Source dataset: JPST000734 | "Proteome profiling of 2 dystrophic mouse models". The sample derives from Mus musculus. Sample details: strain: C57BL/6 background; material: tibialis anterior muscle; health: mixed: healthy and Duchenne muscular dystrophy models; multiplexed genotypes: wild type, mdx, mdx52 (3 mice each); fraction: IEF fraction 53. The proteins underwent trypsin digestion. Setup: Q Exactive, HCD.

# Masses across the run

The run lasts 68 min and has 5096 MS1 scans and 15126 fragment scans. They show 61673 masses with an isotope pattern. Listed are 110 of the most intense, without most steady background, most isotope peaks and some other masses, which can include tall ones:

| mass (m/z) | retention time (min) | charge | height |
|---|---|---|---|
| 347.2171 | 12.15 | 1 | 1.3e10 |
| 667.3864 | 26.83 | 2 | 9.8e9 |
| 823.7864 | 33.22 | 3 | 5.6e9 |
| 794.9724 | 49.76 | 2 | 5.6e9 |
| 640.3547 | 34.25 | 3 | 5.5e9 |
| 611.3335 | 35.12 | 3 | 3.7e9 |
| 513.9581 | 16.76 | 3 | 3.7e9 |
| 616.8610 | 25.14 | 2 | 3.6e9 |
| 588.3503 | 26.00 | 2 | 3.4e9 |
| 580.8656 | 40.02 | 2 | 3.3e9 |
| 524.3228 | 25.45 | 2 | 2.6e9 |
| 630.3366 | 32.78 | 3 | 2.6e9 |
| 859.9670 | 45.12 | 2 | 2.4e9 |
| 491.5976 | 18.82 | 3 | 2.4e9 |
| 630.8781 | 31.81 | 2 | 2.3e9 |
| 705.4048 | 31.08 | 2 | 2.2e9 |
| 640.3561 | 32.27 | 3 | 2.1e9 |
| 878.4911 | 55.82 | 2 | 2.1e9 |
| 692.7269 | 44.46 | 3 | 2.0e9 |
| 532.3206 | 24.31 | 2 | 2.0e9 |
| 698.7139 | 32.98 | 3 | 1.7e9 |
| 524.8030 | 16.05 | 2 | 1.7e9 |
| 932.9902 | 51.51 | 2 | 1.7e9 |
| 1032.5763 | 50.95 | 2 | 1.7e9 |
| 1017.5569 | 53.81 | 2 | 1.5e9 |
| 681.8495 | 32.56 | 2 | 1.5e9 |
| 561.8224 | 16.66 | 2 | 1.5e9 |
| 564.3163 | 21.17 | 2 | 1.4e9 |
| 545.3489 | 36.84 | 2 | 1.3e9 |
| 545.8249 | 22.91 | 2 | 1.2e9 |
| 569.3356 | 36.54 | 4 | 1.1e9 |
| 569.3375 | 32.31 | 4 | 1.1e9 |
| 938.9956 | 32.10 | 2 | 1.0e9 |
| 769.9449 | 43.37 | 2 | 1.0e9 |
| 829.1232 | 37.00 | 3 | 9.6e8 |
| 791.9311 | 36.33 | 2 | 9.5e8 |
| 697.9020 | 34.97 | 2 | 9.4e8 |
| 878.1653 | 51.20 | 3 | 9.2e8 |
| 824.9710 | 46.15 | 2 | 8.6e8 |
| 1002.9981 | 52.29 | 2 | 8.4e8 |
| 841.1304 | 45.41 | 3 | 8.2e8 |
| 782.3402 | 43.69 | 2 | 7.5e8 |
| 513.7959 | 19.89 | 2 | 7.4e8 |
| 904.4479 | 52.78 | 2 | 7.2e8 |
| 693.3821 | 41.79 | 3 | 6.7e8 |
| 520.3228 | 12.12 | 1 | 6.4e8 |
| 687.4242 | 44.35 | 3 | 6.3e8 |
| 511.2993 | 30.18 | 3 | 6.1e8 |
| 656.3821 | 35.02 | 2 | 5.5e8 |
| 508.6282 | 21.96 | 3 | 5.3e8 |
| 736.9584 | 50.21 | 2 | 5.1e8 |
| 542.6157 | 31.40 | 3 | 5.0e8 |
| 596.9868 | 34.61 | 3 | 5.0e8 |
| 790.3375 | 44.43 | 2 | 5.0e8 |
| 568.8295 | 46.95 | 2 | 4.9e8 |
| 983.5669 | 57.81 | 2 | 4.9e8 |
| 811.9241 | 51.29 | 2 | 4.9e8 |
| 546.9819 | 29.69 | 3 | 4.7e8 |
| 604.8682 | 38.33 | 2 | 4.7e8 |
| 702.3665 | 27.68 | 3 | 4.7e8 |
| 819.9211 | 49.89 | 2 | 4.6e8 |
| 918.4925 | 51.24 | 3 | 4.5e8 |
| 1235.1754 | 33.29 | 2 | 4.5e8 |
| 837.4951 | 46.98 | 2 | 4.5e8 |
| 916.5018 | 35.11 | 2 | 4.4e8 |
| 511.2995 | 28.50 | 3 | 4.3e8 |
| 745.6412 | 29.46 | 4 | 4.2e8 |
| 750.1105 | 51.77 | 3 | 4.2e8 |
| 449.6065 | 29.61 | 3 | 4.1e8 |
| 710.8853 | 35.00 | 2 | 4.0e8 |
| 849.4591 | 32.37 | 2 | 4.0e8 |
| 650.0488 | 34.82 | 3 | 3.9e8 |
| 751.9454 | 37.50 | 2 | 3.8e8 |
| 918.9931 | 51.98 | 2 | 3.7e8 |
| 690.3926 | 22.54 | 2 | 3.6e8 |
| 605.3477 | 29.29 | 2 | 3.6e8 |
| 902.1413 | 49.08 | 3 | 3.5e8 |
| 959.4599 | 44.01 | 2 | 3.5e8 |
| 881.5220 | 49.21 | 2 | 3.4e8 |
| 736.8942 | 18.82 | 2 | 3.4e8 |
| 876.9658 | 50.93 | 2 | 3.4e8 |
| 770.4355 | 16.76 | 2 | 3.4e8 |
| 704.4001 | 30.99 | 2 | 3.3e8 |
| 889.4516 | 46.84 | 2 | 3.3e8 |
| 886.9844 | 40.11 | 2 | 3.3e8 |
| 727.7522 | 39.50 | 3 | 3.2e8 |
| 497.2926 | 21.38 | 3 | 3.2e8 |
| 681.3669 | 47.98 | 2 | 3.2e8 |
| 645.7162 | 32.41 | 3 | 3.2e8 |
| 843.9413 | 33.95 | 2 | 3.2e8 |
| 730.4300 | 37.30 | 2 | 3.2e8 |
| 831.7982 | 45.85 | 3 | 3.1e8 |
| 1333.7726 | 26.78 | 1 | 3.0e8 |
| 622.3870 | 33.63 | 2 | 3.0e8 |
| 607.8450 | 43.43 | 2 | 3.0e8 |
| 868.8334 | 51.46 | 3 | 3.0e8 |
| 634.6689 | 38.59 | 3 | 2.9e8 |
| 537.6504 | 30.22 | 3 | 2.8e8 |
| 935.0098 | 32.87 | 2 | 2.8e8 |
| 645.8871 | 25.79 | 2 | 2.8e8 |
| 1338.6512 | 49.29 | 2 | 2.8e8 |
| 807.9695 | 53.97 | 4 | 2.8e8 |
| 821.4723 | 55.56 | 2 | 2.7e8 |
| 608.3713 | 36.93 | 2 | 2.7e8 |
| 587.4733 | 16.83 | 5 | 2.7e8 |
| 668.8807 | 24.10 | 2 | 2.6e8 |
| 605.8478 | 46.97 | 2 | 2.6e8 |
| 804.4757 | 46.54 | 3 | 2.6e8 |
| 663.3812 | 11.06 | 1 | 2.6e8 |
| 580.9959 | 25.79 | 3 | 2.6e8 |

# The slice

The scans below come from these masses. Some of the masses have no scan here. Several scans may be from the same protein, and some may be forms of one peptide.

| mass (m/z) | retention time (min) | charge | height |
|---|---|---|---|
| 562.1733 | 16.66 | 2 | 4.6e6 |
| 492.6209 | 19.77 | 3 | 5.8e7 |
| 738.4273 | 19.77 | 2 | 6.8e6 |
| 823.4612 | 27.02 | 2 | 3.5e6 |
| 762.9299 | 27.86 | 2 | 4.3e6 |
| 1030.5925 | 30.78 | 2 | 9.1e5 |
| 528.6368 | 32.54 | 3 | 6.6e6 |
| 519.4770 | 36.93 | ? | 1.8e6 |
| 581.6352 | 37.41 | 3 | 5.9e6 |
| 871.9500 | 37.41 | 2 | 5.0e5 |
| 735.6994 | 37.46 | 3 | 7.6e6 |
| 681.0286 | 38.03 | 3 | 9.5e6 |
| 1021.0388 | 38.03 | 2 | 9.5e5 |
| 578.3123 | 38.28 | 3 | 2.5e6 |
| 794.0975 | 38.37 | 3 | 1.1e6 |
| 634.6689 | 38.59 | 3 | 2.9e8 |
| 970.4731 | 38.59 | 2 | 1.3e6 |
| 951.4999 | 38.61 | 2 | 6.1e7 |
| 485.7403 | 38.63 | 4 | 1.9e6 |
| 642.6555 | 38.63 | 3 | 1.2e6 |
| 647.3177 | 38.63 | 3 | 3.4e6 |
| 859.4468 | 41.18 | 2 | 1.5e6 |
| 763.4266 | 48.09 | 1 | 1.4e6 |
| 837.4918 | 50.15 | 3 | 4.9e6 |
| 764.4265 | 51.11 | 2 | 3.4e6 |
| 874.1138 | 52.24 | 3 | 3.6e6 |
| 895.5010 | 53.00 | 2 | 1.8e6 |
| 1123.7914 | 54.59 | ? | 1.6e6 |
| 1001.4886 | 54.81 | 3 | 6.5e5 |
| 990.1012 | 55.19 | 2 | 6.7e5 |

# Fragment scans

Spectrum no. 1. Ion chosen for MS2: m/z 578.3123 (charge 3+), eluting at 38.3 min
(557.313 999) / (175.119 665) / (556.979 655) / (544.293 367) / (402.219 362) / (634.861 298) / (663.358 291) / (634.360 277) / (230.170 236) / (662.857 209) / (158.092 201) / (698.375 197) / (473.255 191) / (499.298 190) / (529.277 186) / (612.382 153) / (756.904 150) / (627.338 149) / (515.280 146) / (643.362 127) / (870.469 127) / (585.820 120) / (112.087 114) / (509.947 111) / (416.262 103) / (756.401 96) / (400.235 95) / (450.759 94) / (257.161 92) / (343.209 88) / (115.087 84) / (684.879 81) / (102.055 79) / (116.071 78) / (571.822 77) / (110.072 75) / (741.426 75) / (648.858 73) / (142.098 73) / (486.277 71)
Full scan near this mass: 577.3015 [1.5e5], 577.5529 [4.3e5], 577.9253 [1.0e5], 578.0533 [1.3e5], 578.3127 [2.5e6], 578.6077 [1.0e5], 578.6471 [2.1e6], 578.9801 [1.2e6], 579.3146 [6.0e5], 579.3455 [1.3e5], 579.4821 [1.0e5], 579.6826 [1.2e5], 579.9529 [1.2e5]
ID: [TMT6plex]-GDAAVREELM[Oxidation]AAVR
Confidence: 99%
From: 26S proteasome non-ATPase regulatory subunit 6 (Psmd6, Q99JI4)
What each peak is:
parent-CH4SO+++ 13C 557.313
y1 175.119
parent-CH4SO+++ 556.979
b4 544.293
b2 402.219
intact tag 230.170
y1-NH3 158.092
b3 473.255
y5-CH4SO 499.298
b8++ 529.277
y6-CH4SO 612.382
b5 643.362
y8-CH4SO 870.469
b9++ 585.820
immonium R-NH3 112.087
y4 416.262
b6++ 400.235
y2-NH3 257.161
immonium E 102.055
y7-CH4SO 741.426

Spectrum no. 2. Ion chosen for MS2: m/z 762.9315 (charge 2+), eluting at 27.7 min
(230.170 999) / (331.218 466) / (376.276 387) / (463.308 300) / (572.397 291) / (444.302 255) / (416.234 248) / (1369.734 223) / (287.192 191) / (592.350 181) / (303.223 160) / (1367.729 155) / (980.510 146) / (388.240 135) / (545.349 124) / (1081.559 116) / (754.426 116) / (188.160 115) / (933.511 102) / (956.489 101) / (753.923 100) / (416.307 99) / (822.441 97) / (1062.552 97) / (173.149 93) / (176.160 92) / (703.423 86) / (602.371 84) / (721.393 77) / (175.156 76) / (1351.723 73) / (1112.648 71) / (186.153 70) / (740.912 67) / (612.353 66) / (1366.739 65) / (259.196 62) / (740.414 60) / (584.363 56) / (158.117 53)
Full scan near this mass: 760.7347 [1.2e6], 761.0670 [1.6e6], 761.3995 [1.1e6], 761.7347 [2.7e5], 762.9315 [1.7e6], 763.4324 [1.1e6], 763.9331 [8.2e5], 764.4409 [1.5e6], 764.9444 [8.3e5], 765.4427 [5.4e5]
ID: [TMT6plex]-TLTGTTEESK[TMT6plex]
Confidence: 99%
From: Collagen, type VI, alpha 3 (Col6a3, J3QQ16)
What each peak is:
intact tag 230.170
b1 331.218
y1 376.276
y2 463.308
b2 444.302
y3 592.350
a1 303.223
y7 980.510
b3 545.349
y8 1081.559
parent-H2O++ 13C 754.426
b7 933.511
parent-H2O++ 753.923
a2 416.307
y5 822.441
b8 1062.552
b5 703.423
b4 602.371
y4 721.393
b4-H2O 584.363

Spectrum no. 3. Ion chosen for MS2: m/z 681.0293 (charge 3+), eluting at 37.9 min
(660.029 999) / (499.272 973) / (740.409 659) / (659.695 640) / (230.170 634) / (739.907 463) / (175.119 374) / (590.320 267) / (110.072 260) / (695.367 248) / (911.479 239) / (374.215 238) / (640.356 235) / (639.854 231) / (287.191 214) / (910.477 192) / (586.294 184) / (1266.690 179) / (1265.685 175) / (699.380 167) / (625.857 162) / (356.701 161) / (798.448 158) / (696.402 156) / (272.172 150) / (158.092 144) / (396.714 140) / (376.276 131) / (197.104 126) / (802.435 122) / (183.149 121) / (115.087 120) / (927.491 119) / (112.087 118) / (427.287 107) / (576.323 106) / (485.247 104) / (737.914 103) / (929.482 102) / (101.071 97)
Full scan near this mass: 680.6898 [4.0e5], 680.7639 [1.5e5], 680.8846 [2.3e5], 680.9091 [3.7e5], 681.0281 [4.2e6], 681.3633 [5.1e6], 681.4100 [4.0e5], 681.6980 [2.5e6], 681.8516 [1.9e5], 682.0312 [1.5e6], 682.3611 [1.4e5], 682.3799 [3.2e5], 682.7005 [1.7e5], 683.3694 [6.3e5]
ID: [TMT6plex]-GPDGRPLQEVIM[Oxidation]EQAR
Confidence: 99%
From: Complex I intermediate-associated protein 30, mitochondrial (Ndufaf1, Q9CWX2)
What each peak is:
parent-CH4SO+++ 13C 660.029
b3 499.272
parent-CH4SO+++ 659.695
intact tag 230.170
y1 175.119
b9++ 590.320
b5-NH3 695.367
y3 374.215
b10++ 13C 640.356
b10++ 639.854
b1 287.191
y5-CH4SO 586.294
y11-CH4SO 13C 1266.690
y11-CH4SO 1265.685
y6-CH4SO 699.380
b5++ 356.701
y7-CH4SO 798.448
b11++ 696.402
y1-NH3 158.092
b6-NH3++ 396.714
y8-CH4SO 927.491
immonium R-NH3 112.087
y4-H2O 485.247
immonium Q 101.071

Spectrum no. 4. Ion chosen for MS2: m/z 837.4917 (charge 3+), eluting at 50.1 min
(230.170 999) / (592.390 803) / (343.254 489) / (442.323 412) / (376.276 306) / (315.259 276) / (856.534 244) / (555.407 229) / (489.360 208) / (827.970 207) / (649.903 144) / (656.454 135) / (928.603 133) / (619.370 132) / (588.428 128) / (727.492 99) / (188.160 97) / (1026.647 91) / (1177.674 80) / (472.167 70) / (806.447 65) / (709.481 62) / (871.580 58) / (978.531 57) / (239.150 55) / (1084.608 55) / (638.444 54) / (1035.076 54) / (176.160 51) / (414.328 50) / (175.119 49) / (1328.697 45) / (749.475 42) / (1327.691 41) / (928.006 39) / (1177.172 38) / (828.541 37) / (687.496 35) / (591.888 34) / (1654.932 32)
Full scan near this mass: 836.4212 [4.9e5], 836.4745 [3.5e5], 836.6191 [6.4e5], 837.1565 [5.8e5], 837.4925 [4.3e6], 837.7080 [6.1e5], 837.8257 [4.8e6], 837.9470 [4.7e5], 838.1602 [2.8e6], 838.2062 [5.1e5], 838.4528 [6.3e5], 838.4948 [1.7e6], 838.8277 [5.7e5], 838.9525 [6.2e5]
ID: [TMT6plex]-IVLTAEPSGDDVRGPSVVLK[TMT6plex]
Confidence: 99%
From: Collagen, type VI, alpha 3 (Col6a3, J3QQ16)
What each peak is:
intact tag 230.170
y9++ 592.390
b1 343.254
b2 442.323
y1 376.276
a1 315.259
b6 856.534
b3 555.407
y2 489.360
y14++ 827.970
y10++ 649.903
b4 656.454
y7 928.603
y3 588.428
b5 727.492
int(PSGDD) 472.167
b5-H2O 709.481
y6 871.580
y17++ 978.531
y19++ 1084.608
b4-H2O 638.444
y18++ 1035.076
a2 414.328
b11 13C 1328.697
b11 1327.691
y16++ 928.006
a6 828.541
y4 687.496
y14 1654.932

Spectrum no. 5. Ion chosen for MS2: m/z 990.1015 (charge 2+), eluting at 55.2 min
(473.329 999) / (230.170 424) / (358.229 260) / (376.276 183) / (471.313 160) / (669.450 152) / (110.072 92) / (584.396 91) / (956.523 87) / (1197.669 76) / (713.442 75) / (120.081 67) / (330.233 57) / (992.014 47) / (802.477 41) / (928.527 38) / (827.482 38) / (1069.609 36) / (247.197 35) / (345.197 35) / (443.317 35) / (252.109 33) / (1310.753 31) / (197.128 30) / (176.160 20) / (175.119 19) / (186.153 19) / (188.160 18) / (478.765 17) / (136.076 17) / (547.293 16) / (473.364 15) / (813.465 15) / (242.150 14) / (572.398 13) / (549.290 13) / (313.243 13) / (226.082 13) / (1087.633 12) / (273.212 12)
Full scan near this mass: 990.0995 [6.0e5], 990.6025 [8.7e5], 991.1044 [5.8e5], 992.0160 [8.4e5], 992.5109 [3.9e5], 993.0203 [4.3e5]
ID: [TMT6plex]-QILENELQIPVPK[TMT6plex]
Confidence: 99%
From: FAS-associated factor 1 (Faf1, P54731)
What each peak is:
y2 473.329
intact tag 230.170
b1 358.229
y1 376.276
b2 471.313
y4 669.450
b3 584.396
b6 956.523
b8 1197.669
b4 713.442
a1 330.233
y12-H2O++ 802.477
a6 928.527
b5 827.482
b7 1069.609
a2 443.317
b9 1310.753
int(PV) 197.128
int(LQ) 242.150
y3 572.398

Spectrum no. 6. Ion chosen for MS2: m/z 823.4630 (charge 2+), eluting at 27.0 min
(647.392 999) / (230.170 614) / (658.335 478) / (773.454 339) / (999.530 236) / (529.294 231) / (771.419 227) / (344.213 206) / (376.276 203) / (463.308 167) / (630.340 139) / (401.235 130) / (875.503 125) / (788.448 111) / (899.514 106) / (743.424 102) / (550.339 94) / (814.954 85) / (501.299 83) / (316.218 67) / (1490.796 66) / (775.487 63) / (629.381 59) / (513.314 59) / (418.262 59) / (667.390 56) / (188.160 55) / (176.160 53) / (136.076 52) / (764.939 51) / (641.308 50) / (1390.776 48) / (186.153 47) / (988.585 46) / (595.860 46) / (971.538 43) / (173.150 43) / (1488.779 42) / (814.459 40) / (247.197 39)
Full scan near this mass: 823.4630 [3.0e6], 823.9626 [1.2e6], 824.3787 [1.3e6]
ID: [TMT6plex]-NGQEIK[Succinyl]PSSK[TMT6plex]
Confidence: 90%
From: Myosin-binding protein C, fast-type (Mybpc2, Q5XKE0)
What each peak is:
y4 647.392
intact tag 230.170
b4 658.335
b6 999.530
b3 529.294
b5 771.419
b1 344.213
y1 376.276
y2 463.308
a4 630.340
b2 401.235
y5 875.503
a5 743.424
y3 550.339
parent-NH3++ 814.954
a3 501.299
a1 316.218
y4-H2O 629.381
b4-NH3 641.308
y6 988.585
a6 971.538
parent-H2O++ 814.459

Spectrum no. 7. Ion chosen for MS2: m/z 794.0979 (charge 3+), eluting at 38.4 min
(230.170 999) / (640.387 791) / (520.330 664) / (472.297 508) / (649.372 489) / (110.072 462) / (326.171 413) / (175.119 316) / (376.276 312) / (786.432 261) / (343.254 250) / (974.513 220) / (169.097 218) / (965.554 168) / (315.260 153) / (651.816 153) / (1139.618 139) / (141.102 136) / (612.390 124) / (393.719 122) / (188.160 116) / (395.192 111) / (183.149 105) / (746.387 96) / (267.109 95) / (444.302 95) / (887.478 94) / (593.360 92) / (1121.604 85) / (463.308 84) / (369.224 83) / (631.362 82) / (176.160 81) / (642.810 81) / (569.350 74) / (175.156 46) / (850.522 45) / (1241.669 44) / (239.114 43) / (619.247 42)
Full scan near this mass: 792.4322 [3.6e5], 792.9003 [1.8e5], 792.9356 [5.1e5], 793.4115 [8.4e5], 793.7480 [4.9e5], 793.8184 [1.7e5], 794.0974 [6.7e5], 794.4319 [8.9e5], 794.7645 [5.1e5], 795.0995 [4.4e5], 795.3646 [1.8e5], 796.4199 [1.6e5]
ID: [TMT6plex]-LEPAPLDSSPAVSTHEGSK[TMT6plex]
Confidence: 99%
From: N-acylglucosamine 2-epimerase (Renbp, P82343)
What each peak is:
intact tag 230.170
b4 640.387
y3 520.330
b2 472.297
y4 649.372
immonium H 110.072
int(PLD) 326.171
y1 376.276
y5 786.432
b1 343.254
y7 974.513
int(PA) 169.097
b7 965.554
a1 315.260
b9 1139.618
int(PA-CO) 141.102
a4 612.390
y5++ 393.719
int(EPAP) 395.192
int(HE) 267.109
a2 444.302
y6 887.478
b9-H2O 1121.604
y2 463.308
y4-H2O 631.362
b3 569.350
b6 850.522
y10 1241.669
int(TH) 239.114

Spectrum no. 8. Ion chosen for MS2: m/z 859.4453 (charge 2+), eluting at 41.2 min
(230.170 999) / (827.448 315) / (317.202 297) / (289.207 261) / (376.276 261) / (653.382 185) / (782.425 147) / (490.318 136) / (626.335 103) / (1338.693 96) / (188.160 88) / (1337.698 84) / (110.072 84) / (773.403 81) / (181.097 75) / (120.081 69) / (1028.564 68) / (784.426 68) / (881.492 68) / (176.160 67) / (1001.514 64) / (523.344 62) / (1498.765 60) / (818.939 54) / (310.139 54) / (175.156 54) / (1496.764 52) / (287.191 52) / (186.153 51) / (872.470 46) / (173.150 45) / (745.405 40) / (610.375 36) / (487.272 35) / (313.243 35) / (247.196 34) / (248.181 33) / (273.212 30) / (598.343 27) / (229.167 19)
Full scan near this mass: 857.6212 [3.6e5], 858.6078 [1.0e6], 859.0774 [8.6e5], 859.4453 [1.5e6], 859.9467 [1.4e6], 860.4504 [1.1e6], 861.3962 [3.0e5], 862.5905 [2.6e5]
ID: [TMT6plex]-SPM[Oxidation]EFVEYNK[TMT6plex]
Confidence: 99%
From: 1-phosphatidylinositol 4,5-bisphosphate phosphodiesterase beta-3 (Plcb3, P51432)
What each peak is:
intact tag 230.170
parent-CH4SO++ 827.448
b1 317.202
a1 289.207
y1 376.276
y3 653.382
y4 782.425
y2 490.318
b4-CH4SO 626.335
y9-CH4SO 13C 1338.693
y9-CH4SO 1337.698
b5-CH4SO 773.403
immonium F 120.081
y6 1028.564
y5 881.492
b7-CH4SO 1001.514
b6-CH4SO 872.470

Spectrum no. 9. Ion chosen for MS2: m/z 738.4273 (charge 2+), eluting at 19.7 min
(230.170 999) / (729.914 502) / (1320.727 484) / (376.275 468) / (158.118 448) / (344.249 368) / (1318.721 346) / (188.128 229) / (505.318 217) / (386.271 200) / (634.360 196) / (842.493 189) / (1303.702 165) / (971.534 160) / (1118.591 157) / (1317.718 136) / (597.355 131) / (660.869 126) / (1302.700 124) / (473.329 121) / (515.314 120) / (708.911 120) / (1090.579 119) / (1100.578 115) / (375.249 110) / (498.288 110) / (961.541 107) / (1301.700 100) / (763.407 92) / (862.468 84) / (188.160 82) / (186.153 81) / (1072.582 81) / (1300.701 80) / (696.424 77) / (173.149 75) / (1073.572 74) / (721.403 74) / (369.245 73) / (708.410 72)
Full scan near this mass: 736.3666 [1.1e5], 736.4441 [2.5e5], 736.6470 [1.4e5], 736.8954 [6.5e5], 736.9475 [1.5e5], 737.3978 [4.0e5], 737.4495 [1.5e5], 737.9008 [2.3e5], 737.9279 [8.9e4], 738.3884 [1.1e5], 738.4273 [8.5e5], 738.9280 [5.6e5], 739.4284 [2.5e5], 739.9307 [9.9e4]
ID: [TMT6plex]-REVVEEEK[TMT6plex]
Confidence: 99%
From: Myosin-binding protein C, fast-type (Mybpc2, Q5XKE0)
What each peak is:
intact tag 230.170
parent-NH3++ 729.914
y1 376.275
y2 505.318
b1 386.271
y3 634.360
b5 842.493
b6 971.534
b3-NH3 597.355
b2 515.314
y7 1090.579
b7 1100.578
b2-NH3 498.288
y6 961.541
y4 763.407
y5 862.468
y7-H2O 1072.582
b4-NH3 696.424

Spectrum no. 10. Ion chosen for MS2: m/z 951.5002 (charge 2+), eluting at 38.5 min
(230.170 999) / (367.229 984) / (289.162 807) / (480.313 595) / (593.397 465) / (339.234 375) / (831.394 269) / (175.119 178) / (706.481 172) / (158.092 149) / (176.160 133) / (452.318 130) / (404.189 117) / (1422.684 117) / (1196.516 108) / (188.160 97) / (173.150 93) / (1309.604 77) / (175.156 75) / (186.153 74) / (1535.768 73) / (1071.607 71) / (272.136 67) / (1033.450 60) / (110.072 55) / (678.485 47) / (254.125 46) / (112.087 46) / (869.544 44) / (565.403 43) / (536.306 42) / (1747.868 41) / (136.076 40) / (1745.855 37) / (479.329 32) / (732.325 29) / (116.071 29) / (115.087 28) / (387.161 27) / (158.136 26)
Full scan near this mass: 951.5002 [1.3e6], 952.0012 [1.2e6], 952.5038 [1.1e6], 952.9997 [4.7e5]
ID: [TMT6plex]-HILIYSDVAQEDGGR
Confidence: 99%
From: Myosin-binding protein C, fast-type (Mybpc2, Q5XKE0)
What each peak is:
intact tag 230.170
b1 367.229
y3 289.162
b2 480.313
b3 593.397
a1 339.234
y8 831.394
y1 175.119
b4 706.481
y1-NH3 158.092
a2 452.318
y4 404.189
y13 1422.684
y11 1196.516
y12 1309.604
y14 1535.768
b7 1071.607
y3-NH3 272.136
y10 1033.450
immonium H 110.072
a4 678.485
immonium R-NH3 112.087
b5 869.544
a3 565.403
b7++ 536.306
immonium Y 136.076
y7 732.325
y4-NH3 387.161

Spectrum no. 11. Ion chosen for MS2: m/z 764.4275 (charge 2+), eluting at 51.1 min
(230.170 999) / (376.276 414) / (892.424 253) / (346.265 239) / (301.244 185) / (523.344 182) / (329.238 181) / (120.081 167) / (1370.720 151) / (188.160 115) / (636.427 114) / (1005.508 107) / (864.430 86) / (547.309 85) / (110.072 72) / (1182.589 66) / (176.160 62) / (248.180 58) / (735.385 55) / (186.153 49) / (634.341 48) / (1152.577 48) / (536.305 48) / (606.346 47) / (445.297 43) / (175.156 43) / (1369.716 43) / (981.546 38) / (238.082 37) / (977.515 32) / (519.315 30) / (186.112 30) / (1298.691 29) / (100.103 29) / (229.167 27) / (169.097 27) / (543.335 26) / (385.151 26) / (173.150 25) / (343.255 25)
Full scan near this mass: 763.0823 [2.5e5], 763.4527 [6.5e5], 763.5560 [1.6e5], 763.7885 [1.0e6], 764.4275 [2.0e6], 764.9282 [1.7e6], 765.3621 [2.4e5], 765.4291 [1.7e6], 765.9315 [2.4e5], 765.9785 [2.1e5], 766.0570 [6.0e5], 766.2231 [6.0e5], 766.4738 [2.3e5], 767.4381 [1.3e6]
ID: [TMT6plex]-VW[Dioxidation]SEELFK[TMT6plex]
Confidence: 90%
From: 1-phosphatidylinositol 4,5-bisphosphate phosphodiesterase beta-3 (Plcb3, P51432)
What each peak is:
intact tag 230.170
y1 376.276
b5 892.424
a1 301.244
y2 523.344
b1 329.238
immonium F 120.081
y3 636.427
b6 1005.508
a5 864.430
b2 547.309
y7-NH3 1182.589
b3 634.341
b7 1152.577
a3 606.346
y6 981.546
a6 977.515
a2 519.315

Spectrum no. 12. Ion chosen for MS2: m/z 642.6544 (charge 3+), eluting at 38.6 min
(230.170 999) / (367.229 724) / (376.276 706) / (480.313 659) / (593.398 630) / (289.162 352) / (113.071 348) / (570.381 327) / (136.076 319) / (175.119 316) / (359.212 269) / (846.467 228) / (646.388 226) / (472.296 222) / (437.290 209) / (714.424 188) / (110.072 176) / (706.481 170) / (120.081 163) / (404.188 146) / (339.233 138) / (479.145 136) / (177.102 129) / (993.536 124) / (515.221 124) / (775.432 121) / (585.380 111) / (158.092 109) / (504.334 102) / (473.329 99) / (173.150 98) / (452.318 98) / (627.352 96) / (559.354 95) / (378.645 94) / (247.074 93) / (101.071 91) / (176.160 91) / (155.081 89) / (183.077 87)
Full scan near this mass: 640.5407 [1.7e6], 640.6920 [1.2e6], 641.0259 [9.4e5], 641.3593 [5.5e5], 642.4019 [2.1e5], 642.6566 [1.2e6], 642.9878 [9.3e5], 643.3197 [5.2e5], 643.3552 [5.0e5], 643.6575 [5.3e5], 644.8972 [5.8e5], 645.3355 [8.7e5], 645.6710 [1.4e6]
Relative to scan 10, the neutral mass is about 23.96 Da heavier. The peaks in common include scan 10's b1, b2, b3, b4, y1, y3 and y4.
ID: [TMT6plex]-HILIYSDVAQEDGGR + an aluminium ion in place of three protons (+23.958 Da) (site open)
Confidence: 90%
From: Myosin-binding protein C, fast-type (Mybpc2, Q5XKE0)
What each peak is:
intact tag 230.170
b1 367.229
b2 480.313
b3 593.398
y3 289.162
immonium Y 136.076
y1 175.119
immonium H 110.072
b4 706.481
y4 404.188
a1 339.233
y1-NH3 158.092
a2 452.318
y7++ 378.645
immonium Q 101.071

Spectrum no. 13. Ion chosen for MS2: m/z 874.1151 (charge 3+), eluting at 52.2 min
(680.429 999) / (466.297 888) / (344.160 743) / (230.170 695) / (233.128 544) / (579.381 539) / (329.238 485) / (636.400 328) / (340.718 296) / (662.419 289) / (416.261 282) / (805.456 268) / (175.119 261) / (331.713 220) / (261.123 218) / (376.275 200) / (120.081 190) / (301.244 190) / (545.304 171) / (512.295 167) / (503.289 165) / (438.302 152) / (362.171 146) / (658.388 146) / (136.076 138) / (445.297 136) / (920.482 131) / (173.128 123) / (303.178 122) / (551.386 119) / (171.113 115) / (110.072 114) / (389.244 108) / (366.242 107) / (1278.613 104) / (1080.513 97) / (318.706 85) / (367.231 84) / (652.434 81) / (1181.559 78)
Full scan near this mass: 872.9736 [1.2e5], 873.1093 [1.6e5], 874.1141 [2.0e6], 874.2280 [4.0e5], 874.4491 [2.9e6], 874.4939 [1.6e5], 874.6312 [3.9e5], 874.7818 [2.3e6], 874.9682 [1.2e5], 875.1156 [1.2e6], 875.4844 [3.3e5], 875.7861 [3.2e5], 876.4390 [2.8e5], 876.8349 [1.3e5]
ID: [TMT6plex]-VHLTPYTVDSPTC[Carbamidomethyl]DFLELQR
Confidence: 99%
From: Cell cycle and apoptosis regulator protein 2 (Ccar2, Q8VDP4)
What each peak is:
b4 680.429
b2 466.297
int(TPY-H2O) 344.160
intact tag 230.170
int(PY-CO) 233.128
b3 579.381
b1 329.238
b4++ 340.718
b4-H2O 662.419
y3 416.261
y6 805.456
y1 175.119
b4-H2O++ 331.713
int(PY) 261.123
immonium F 120.081
a1 301.244
y4 545.304
b7-H2O++ 512.295
int(FLEL) 503.289
a2 438.302
int(TPY) 362.171
y5 658.388
immonium Y 136.076
y7 920.482
y2 303.178
a3 551.386
immonium H 110.072
b5++ 389.244
y10 1278.613
y8 1080.513
a4 652.434
y9 1181.559

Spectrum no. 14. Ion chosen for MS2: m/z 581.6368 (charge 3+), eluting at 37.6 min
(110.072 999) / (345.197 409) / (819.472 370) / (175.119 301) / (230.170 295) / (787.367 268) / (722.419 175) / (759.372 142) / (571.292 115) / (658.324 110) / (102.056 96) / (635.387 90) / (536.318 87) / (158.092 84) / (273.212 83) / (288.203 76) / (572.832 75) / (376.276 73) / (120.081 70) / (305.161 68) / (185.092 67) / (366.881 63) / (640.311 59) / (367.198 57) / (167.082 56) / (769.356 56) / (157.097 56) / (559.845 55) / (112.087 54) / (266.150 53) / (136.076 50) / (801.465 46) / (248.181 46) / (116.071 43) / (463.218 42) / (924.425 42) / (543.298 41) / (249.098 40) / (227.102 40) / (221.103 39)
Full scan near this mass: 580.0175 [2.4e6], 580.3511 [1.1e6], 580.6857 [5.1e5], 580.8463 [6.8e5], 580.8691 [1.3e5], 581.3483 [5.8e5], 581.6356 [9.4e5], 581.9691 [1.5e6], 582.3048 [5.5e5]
ID: [TMT6plex]-DPESEHPSVTLFR
Confidence: 99%
From: Aminoacylase-1 (Acy1, Q99JW2)
What each peak is:
immonium H 110.072
b1 345.197
y7 819.472
y1 175.119
intact tag 230.170
b5 787.367
y6 722.419
a5 759.372
b3 571.292
b4 658.324
immonium E 102.056
y5 635.387
y4 536.318
y1-NH3 158.092
immonium F 120.081
y2-NH3 305.161
int(PS) 185.092
b4-H2O 640.311
int(PS-H2O) 167.082
b5-H2O 769.356
int(PS-CO) 157.097
immonium R-NH3 112.087
y7-H2O 801.465
b6 924.425
int(PE) 227.102

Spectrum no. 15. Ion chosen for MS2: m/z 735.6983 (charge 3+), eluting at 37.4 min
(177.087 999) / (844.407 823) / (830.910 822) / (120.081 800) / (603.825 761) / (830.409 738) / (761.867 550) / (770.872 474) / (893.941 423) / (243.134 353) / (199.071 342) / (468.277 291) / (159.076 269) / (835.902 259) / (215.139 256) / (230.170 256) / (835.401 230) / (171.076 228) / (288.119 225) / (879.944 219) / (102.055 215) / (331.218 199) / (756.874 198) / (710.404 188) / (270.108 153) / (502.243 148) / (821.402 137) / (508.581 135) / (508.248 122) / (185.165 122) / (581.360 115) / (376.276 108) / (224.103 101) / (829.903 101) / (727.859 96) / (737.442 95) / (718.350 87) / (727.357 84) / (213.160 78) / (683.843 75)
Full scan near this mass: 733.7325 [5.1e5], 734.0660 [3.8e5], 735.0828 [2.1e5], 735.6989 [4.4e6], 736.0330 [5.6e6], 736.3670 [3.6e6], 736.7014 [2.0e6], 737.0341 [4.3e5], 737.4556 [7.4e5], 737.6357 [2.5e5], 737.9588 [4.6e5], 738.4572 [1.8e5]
ID: [TMT6plex]-THIEQRPDC[Carbamidomethyl]SSFVIESA
Confidence: 99%
From: Myosin-binding protein C, fast-type (Mybpc2, Q5XKE0)
What each peak is:
y2 177.087
b12++ 844.407
immonium F 120.081
b8++ 603.825
b11-H2O++ 761.867
b11++ 770.872
b13++ 893.941
int(IE) 243.134
b2 468.277
y2-H2O 159.076
b12-H2O++ 13C 835.902
int(IE-CO) 215.139
intact tag 230.170
b12-H2O++ 835.401
y3-H2O 288.119
immonium E 102.055
b1 331.218
b4 710.404
y8-H2O 821.402
int(HIEQ) 508.248
int(VI-CO) 185.165
b3 581.360
b10++ 13C 727.859
b10-H2O++ 718.350
b10++ 727.357
int(VI) 213.160
b9++ 683.843

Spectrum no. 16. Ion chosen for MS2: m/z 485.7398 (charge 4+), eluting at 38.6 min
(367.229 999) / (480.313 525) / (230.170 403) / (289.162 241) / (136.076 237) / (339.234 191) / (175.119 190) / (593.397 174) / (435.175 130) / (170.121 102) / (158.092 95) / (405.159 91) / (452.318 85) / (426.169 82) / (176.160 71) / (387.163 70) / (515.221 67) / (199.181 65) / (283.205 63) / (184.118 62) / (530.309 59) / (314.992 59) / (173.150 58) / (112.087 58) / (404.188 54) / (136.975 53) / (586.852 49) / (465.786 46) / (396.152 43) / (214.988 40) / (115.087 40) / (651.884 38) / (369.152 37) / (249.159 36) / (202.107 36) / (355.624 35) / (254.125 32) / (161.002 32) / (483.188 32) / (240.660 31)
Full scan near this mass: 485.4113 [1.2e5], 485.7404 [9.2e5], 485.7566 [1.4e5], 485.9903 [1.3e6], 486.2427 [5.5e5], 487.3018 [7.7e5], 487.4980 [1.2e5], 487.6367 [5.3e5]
Compared with scan 10, this peptide measures about 37.94 Da heavier. The peaks in common include that scan's b1, b2, b3, y1, y3 and y4.
ID: [TMT6plex]-HILIYSDVAQEDGGR plus a calcium ion in place of two protons (+37.947 Da), site not determined
Confidence: 90%
From: Myosin-binding protein C, fast-type (Mybpc2, Q5XKE0)
What each peak is:
b1 367.229
b2 480.313
intact tag 230.170
y3 289.162
immonium Y 136.076
a1 339.234
y1 175.119
b3 593.397
y8++ 435.175
y1-NH3 158.092
a2 452.318
y8-H2O++ 426.169
y4-NH3 387.163
b1++ 184.118
immonium R-NH3 112.087
y4 404.188
b2++ 240.660

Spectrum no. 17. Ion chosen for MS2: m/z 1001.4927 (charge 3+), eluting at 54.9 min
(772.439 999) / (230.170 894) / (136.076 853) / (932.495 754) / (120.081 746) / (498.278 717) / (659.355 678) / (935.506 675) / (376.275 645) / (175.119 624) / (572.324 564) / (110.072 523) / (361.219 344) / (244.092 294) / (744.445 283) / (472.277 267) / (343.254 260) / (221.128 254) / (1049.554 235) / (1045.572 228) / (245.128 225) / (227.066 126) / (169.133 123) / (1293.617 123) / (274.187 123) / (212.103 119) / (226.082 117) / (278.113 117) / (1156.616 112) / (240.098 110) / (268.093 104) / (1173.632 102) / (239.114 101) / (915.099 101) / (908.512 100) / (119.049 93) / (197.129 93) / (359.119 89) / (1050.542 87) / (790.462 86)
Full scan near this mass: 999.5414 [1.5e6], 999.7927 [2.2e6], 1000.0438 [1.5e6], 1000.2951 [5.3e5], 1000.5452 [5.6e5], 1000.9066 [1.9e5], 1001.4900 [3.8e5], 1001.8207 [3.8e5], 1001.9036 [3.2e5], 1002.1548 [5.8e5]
ID: [TMT6plex]-LNDSLYNEDC[Carbamidomethyl]TFQQLGTYIHSVR
Confidence: 99%
From: Anaphase-promoting complex subunit 1 (Anapc1, P53995)
What each peak is:
b5 772.439
intact tag 230.170
immonium Y 136.076
y8 932.495
immonium F 120.081
y4 498.278
b4 659.355
b6 935.506
y1 175.119
b3 572.324
immonium H 110.072
y3 361.219
int(NE) 244.092
a5 744.445
b1 343.254
b7 1049.554
y9 1045.572
b9 1293.617
y2 274.187
int(NE-H2O) 226.082
int(YN) 278.113
y10-NH3 1156.616
y10 1173.632
int(NED) 359.119

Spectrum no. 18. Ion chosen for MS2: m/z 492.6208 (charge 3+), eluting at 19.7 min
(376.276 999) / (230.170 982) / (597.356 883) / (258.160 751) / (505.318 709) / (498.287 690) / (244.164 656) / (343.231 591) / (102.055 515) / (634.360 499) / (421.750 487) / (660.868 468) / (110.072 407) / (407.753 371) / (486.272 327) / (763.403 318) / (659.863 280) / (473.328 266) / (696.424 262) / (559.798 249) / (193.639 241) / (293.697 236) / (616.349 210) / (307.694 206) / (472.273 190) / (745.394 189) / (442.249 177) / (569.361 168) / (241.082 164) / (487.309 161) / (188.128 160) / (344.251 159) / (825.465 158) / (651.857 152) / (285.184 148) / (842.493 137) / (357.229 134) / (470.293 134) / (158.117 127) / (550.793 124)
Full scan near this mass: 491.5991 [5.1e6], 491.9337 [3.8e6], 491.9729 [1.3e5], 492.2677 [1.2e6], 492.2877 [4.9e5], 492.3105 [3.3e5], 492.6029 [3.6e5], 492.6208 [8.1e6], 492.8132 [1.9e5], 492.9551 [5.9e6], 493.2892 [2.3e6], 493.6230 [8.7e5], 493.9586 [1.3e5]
The same neutral mass as scan 9, at another charge and at about the same time. Shared peaks include that scan's b5, y1, y2, y3 and y4.
ID: [TMT6plex]-REVVEEEK[TMT6plex]
Confidence: 99%
From: Myosin-binding protein C, fast-type (Mybpc2, Q5XKE0)
What each peak is:
y1 376.276
intact tag 230.170
b3-NH3 597.356
b2++ 258.160
y2 505.318
b2-NH3 498.287
immonium E 102.055
y3 634.360
b5++ 421.750
b6++ 486.272
y4 763.403
b4-NH3 696.424
b1++ 193.639
y3-H2O 616.349
b3++ 307.694
y6-H2O++ 472.273
y4-H2O 745.394
y2-H2O 487.309
b5-NH3 825.465
b5 842.493
b4++ 357.229
b7++ 550.793

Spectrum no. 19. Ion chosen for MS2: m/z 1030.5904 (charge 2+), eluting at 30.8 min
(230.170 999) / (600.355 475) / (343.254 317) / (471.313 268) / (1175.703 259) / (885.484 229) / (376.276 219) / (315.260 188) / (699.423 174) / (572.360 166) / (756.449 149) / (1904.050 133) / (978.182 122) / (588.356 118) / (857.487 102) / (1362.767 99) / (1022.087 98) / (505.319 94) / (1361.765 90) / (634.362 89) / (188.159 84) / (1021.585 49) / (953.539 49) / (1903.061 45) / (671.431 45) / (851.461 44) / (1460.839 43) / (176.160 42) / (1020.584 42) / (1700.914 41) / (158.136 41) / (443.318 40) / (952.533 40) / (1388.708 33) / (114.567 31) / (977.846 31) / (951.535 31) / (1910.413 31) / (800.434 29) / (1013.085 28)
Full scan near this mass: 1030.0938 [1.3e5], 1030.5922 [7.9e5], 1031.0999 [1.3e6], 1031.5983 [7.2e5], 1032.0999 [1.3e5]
ID: [TMT6plex]-IQEVGEPSK[TMT6plex]EEK[TMT6plex]
Confidence: 90%
From: Translocation protein SEC62 (Sec62, Q8BU14)
What each peak is:
intact tag 230.170
b3 600.355
b1 343.254
b2 471.313
y6 1175.703
b6 885.484
y1 376.276
a1 315.260
b4 699.423
a3 572.360
b5 756.449
y6++ 588.356
a6 857.487
y8 13C 1362.767
parent-NH3++ 1022.087
y2 505.319
y8 1361.765
y3 634.362
parent-H2O++ 1021.585
a4 671.431
y9 1460.839
y11-NH3 1700.914
a2 443.318
int(PSK[TMT6plex]EE) 800.434

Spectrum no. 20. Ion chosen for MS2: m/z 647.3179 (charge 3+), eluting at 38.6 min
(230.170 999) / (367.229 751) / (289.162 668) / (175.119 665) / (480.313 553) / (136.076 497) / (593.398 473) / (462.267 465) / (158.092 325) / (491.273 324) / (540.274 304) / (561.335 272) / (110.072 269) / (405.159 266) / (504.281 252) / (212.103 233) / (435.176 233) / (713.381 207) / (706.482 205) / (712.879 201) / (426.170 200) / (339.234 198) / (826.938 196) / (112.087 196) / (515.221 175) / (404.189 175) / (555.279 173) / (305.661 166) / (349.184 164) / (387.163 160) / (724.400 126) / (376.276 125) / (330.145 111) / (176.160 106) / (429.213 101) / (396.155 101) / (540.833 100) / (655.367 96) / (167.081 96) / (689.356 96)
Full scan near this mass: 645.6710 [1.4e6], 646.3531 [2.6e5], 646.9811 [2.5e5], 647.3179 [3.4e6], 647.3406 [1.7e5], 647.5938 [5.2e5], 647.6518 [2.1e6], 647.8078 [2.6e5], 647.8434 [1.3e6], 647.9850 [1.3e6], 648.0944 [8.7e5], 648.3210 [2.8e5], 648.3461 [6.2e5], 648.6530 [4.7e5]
Same neutral mass as scan 16, in a different charge state and at about the same time. A modification may sit on another residue here, which would move the fragments between the two sites. Recurring here: that scan's b1, b2, b3, y1, y3 and y4.
ID: [TMT6plex]-HILIYSDVAQEDGGR and a calcium ion in place of two protons (+37.947 Da), position not fixed by the fragments
Confidence: 90%
From: Myosin-binding protein C, fast-type (Mybpc2, Q5XKE0)
What each peak is:
intact tag 230.170
b1 367.229
y3 289.162
y1 175.119
b2 480.313
immonium Y 136.076
b3 593.398
y1-NH3 158.092
immonium H 110.072
b4 706.482
a1 339.234
immonium R-NH3 112.087
y5-H2O 515.221
y4 404.189
b7++ 555.279
y4-NH3 387.163

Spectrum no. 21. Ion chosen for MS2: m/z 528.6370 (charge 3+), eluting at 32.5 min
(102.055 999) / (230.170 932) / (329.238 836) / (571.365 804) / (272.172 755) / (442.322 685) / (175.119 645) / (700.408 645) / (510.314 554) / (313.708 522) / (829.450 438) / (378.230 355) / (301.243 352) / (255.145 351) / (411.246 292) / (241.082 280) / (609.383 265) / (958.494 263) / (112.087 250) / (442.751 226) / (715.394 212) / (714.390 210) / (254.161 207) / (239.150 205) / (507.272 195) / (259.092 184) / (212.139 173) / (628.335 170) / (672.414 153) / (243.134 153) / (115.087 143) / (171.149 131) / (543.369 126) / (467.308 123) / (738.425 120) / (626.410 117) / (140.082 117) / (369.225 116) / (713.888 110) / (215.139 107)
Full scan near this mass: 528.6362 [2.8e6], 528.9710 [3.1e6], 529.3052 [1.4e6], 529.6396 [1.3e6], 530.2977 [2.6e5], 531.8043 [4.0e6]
ID: [TMT6plex]-VIEEEEVVRPR
Confidence: 99%
From: NFX1-type zinc finger-containing protein 1 (Znfx1, Q8R151)
What each peak is:
immonium E 102.055
intact tag 230.170
b1 329.238
b3 571.365
y2 272.172
b2 442.322
y1 175.119
b4 700.408
y4-NH3 510.314
y5++ 313.708
b5 829.450
y6++ 378.230
a1 301.243
y2-NH3 255.145
y3-NH3 411.246
int(EE-H2O) 241.082
y5-NH3 609.383
b6 958.494
immonium R-NH3 112.087
y7++ 442.751
y2-H2O 254.161
y8++ 507.272
int(EE) 259.092
y10++ 628.335
a4 672.414
int(IE) 243.134
a3 543.369
y6-NH3 738.425
y5 626.410
y6-H2O++ 369.225
int(IE-CO) 215.139

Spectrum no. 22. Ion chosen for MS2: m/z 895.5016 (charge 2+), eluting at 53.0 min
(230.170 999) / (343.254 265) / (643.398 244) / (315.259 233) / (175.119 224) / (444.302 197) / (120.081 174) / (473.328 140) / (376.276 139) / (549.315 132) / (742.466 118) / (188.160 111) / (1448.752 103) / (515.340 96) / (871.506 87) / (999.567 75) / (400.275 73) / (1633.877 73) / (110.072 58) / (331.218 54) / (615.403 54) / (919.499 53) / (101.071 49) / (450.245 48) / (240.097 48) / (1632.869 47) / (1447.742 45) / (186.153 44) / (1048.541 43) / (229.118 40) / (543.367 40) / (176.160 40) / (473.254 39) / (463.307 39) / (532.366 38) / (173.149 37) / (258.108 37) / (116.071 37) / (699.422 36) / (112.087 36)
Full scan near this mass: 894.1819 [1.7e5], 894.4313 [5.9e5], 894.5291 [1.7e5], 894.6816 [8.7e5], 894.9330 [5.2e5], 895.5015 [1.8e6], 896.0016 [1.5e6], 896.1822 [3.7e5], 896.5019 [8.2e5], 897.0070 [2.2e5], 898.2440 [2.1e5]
ID: [TMT6plex]-LTAQVEQLEVFQR
Confidence: 99%
From: Nuclear mitotic apparatus protein 1 (Numa1, F6ZQA3)
What each peak is:
intact tag 230.170
b1 343.254
b4 643.398
a1 315.259
y1 175.119
b2 444.302
immonium F 120.081
y4 549.315
b5 742.466
b3 515.340
b6 871.506
b7 999.567
a4 615.403
y7 919.499
immonium Q 101.071
y3 450.245
int(EQ-H2O) 240.097
y12 1447.742
y8 1048.541
int(VE) 229.118
int(EQ) 258.108
immonium R-NH3 112.087

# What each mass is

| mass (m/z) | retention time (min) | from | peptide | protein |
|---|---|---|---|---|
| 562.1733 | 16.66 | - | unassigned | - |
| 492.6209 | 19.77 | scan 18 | [TMT6plex]-REVVEEEK[TMT6plex] | Mybpc2 |
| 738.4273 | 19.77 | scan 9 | [TMT6plex]-REVVEEEK[TMT6plex] | Mybpc2 |
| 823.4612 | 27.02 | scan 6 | [TMT6plex]-NGQEIK[Succinyl]PSSK[TMT6plex] | Mybpc2 |
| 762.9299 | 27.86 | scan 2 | [TMT6plex]-TLTGTTEESK[TMT6plex] | Col6a3 |
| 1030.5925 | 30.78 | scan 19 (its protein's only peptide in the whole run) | [TMT6plex]-IQEVGEPSK[TMT6plex]EEK[TMT6plex] | Sec62 (rests on one peptide) |
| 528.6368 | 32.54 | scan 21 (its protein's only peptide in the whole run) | [TMT6plex]-VIEEEEVVRPR | Znfx1 (rests on one peptide) |
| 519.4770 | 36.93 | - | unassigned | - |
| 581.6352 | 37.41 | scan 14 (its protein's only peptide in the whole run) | [TMT6plex]-DPESEHPSVTLFR | Acy1 (rests on one peptide) |
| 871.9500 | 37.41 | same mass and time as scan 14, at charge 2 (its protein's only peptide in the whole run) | [TMT6plex]-DPESEHPSVTLFR | Acy1 (rests on one peptide) |
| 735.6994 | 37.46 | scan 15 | [TMT6plex]-THIEQRPDC[Carbamidomethyl]SSFVIESA | Mybpc2 |
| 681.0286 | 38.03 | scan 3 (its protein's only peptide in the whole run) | [TMT6plex]-GPDGRPLQEVIM[Oxidation]EQAR | Ndufaf1 (rests on one peptide) |
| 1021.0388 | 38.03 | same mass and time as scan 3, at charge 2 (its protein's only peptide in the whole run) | [TMT6plex]-GPDGRPLQEVIM[Oxidation]EQAR | Ndufaf1 (rests on one peptide) |
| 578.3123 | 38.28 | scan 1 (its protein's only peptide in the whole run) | [TMT6plex]-GDAAVREELM[Oxidation]AAVR | Psmd6 (rests on one peptide) |
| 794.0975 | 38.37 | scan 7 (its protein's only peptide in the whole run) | [TMT6plex]-LEPAPLDSSPAVSTHEGSK[TMT6plex] | Renbp (rests on one peptide) |
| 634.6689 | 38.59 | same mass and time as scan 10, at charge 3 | [TMT6plex]-HILIYSDVAQEDGGR | Mybpc2 |
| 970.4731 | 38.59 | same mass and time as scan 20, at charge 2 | [TMT6plex]-HILIYSDVAQEDGGR and a calcium ion in place of two protons (+37.947 Da), position not fixed by the fragments | Mybpc2 |
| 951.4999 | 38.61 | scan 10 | [TMT6plex]-HILIYSDVAQEDGGR | Mybpc2 |
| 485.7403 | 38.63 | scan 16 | [TMT6plex]-HILIYSDVAQEDGGR with a calcium ion in place of two protons (+37.947 Da) (unlocalised) | Mybpc2 |
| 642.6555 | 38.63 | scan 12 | [TMT6plex]-HILIYSDVAQEDGGR, carrying an aluminium ion in place of three protons (+23.958 Da) at an undetermined site | Mybpc2 |
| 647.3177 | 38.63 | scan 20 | [TMT6plex]-HILIYSDVAQEDGGR with a calcium ion in place of two protons (+37.947 Da); the site is not settled | Mybpc2 |
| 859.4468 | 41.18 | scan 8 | [TMT6plex]-SPM[Oxidation]EFVEYNK[TMT6plex] | Plcb3 |
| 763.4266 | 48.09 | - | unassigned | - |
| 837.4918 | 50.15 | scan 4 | [TMT6plex]-IVLTAEPSGDDVRGPSVVLK[TMT6plex] | Col6a3 |
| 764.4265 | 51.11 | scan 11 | [TMT6plex]-VW[Dioxidation]SEELFK[TMT6plex] | Plcb3 |
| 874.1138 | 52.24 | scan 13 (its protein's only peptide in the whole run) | [TMT6plex]-VHLTPYTVDSPTC[Carbamidomethyl]DFLELQR | Ccar2 (rests on one peptide) |
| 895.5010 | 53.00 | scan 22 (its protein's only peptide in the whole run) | [TMT6plex]-LTAQVEQLEVFQR | Numa1 (rests on one peptide) |
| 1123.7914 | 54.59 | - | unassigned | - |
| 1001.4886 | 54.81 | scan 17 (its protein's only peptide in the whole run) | [TMT6plex]-LNDSLYNEDC[Carbamidomethyl]TFQQLGTYIHSVR | Anapc1 (rests on one peptide) |
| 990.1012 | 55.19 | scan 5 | [TMT6plex]-QILENELQIPVPK[TMT6plex] | Faf1 |

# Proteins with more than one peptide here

- Scans 2 and 4: 2 peptides of Collagen, type VI, alpha 3 (Col6a3, J3QQ16). These scans cover residues 218-227 and 527-546 of its 2677 residues.
- Scans 6, 9, 10, 12, 15, 16, 18 and 20: 4 peptides of Myosin-binding protein C, fast-type (Mybpc2, Q5XKE0). These scans cover residues 187-194, 287-296, 399-413 and 587-603 of its 1136 residues.
- Scans 8 and 11: 2 peptides of 1-phosphatidylinositol 4,5-bisphosphate phosphodiesterase beta-3 (Plcb3, P51432). These scans cover residues 130-137 and 633-642 of its 1234 residues.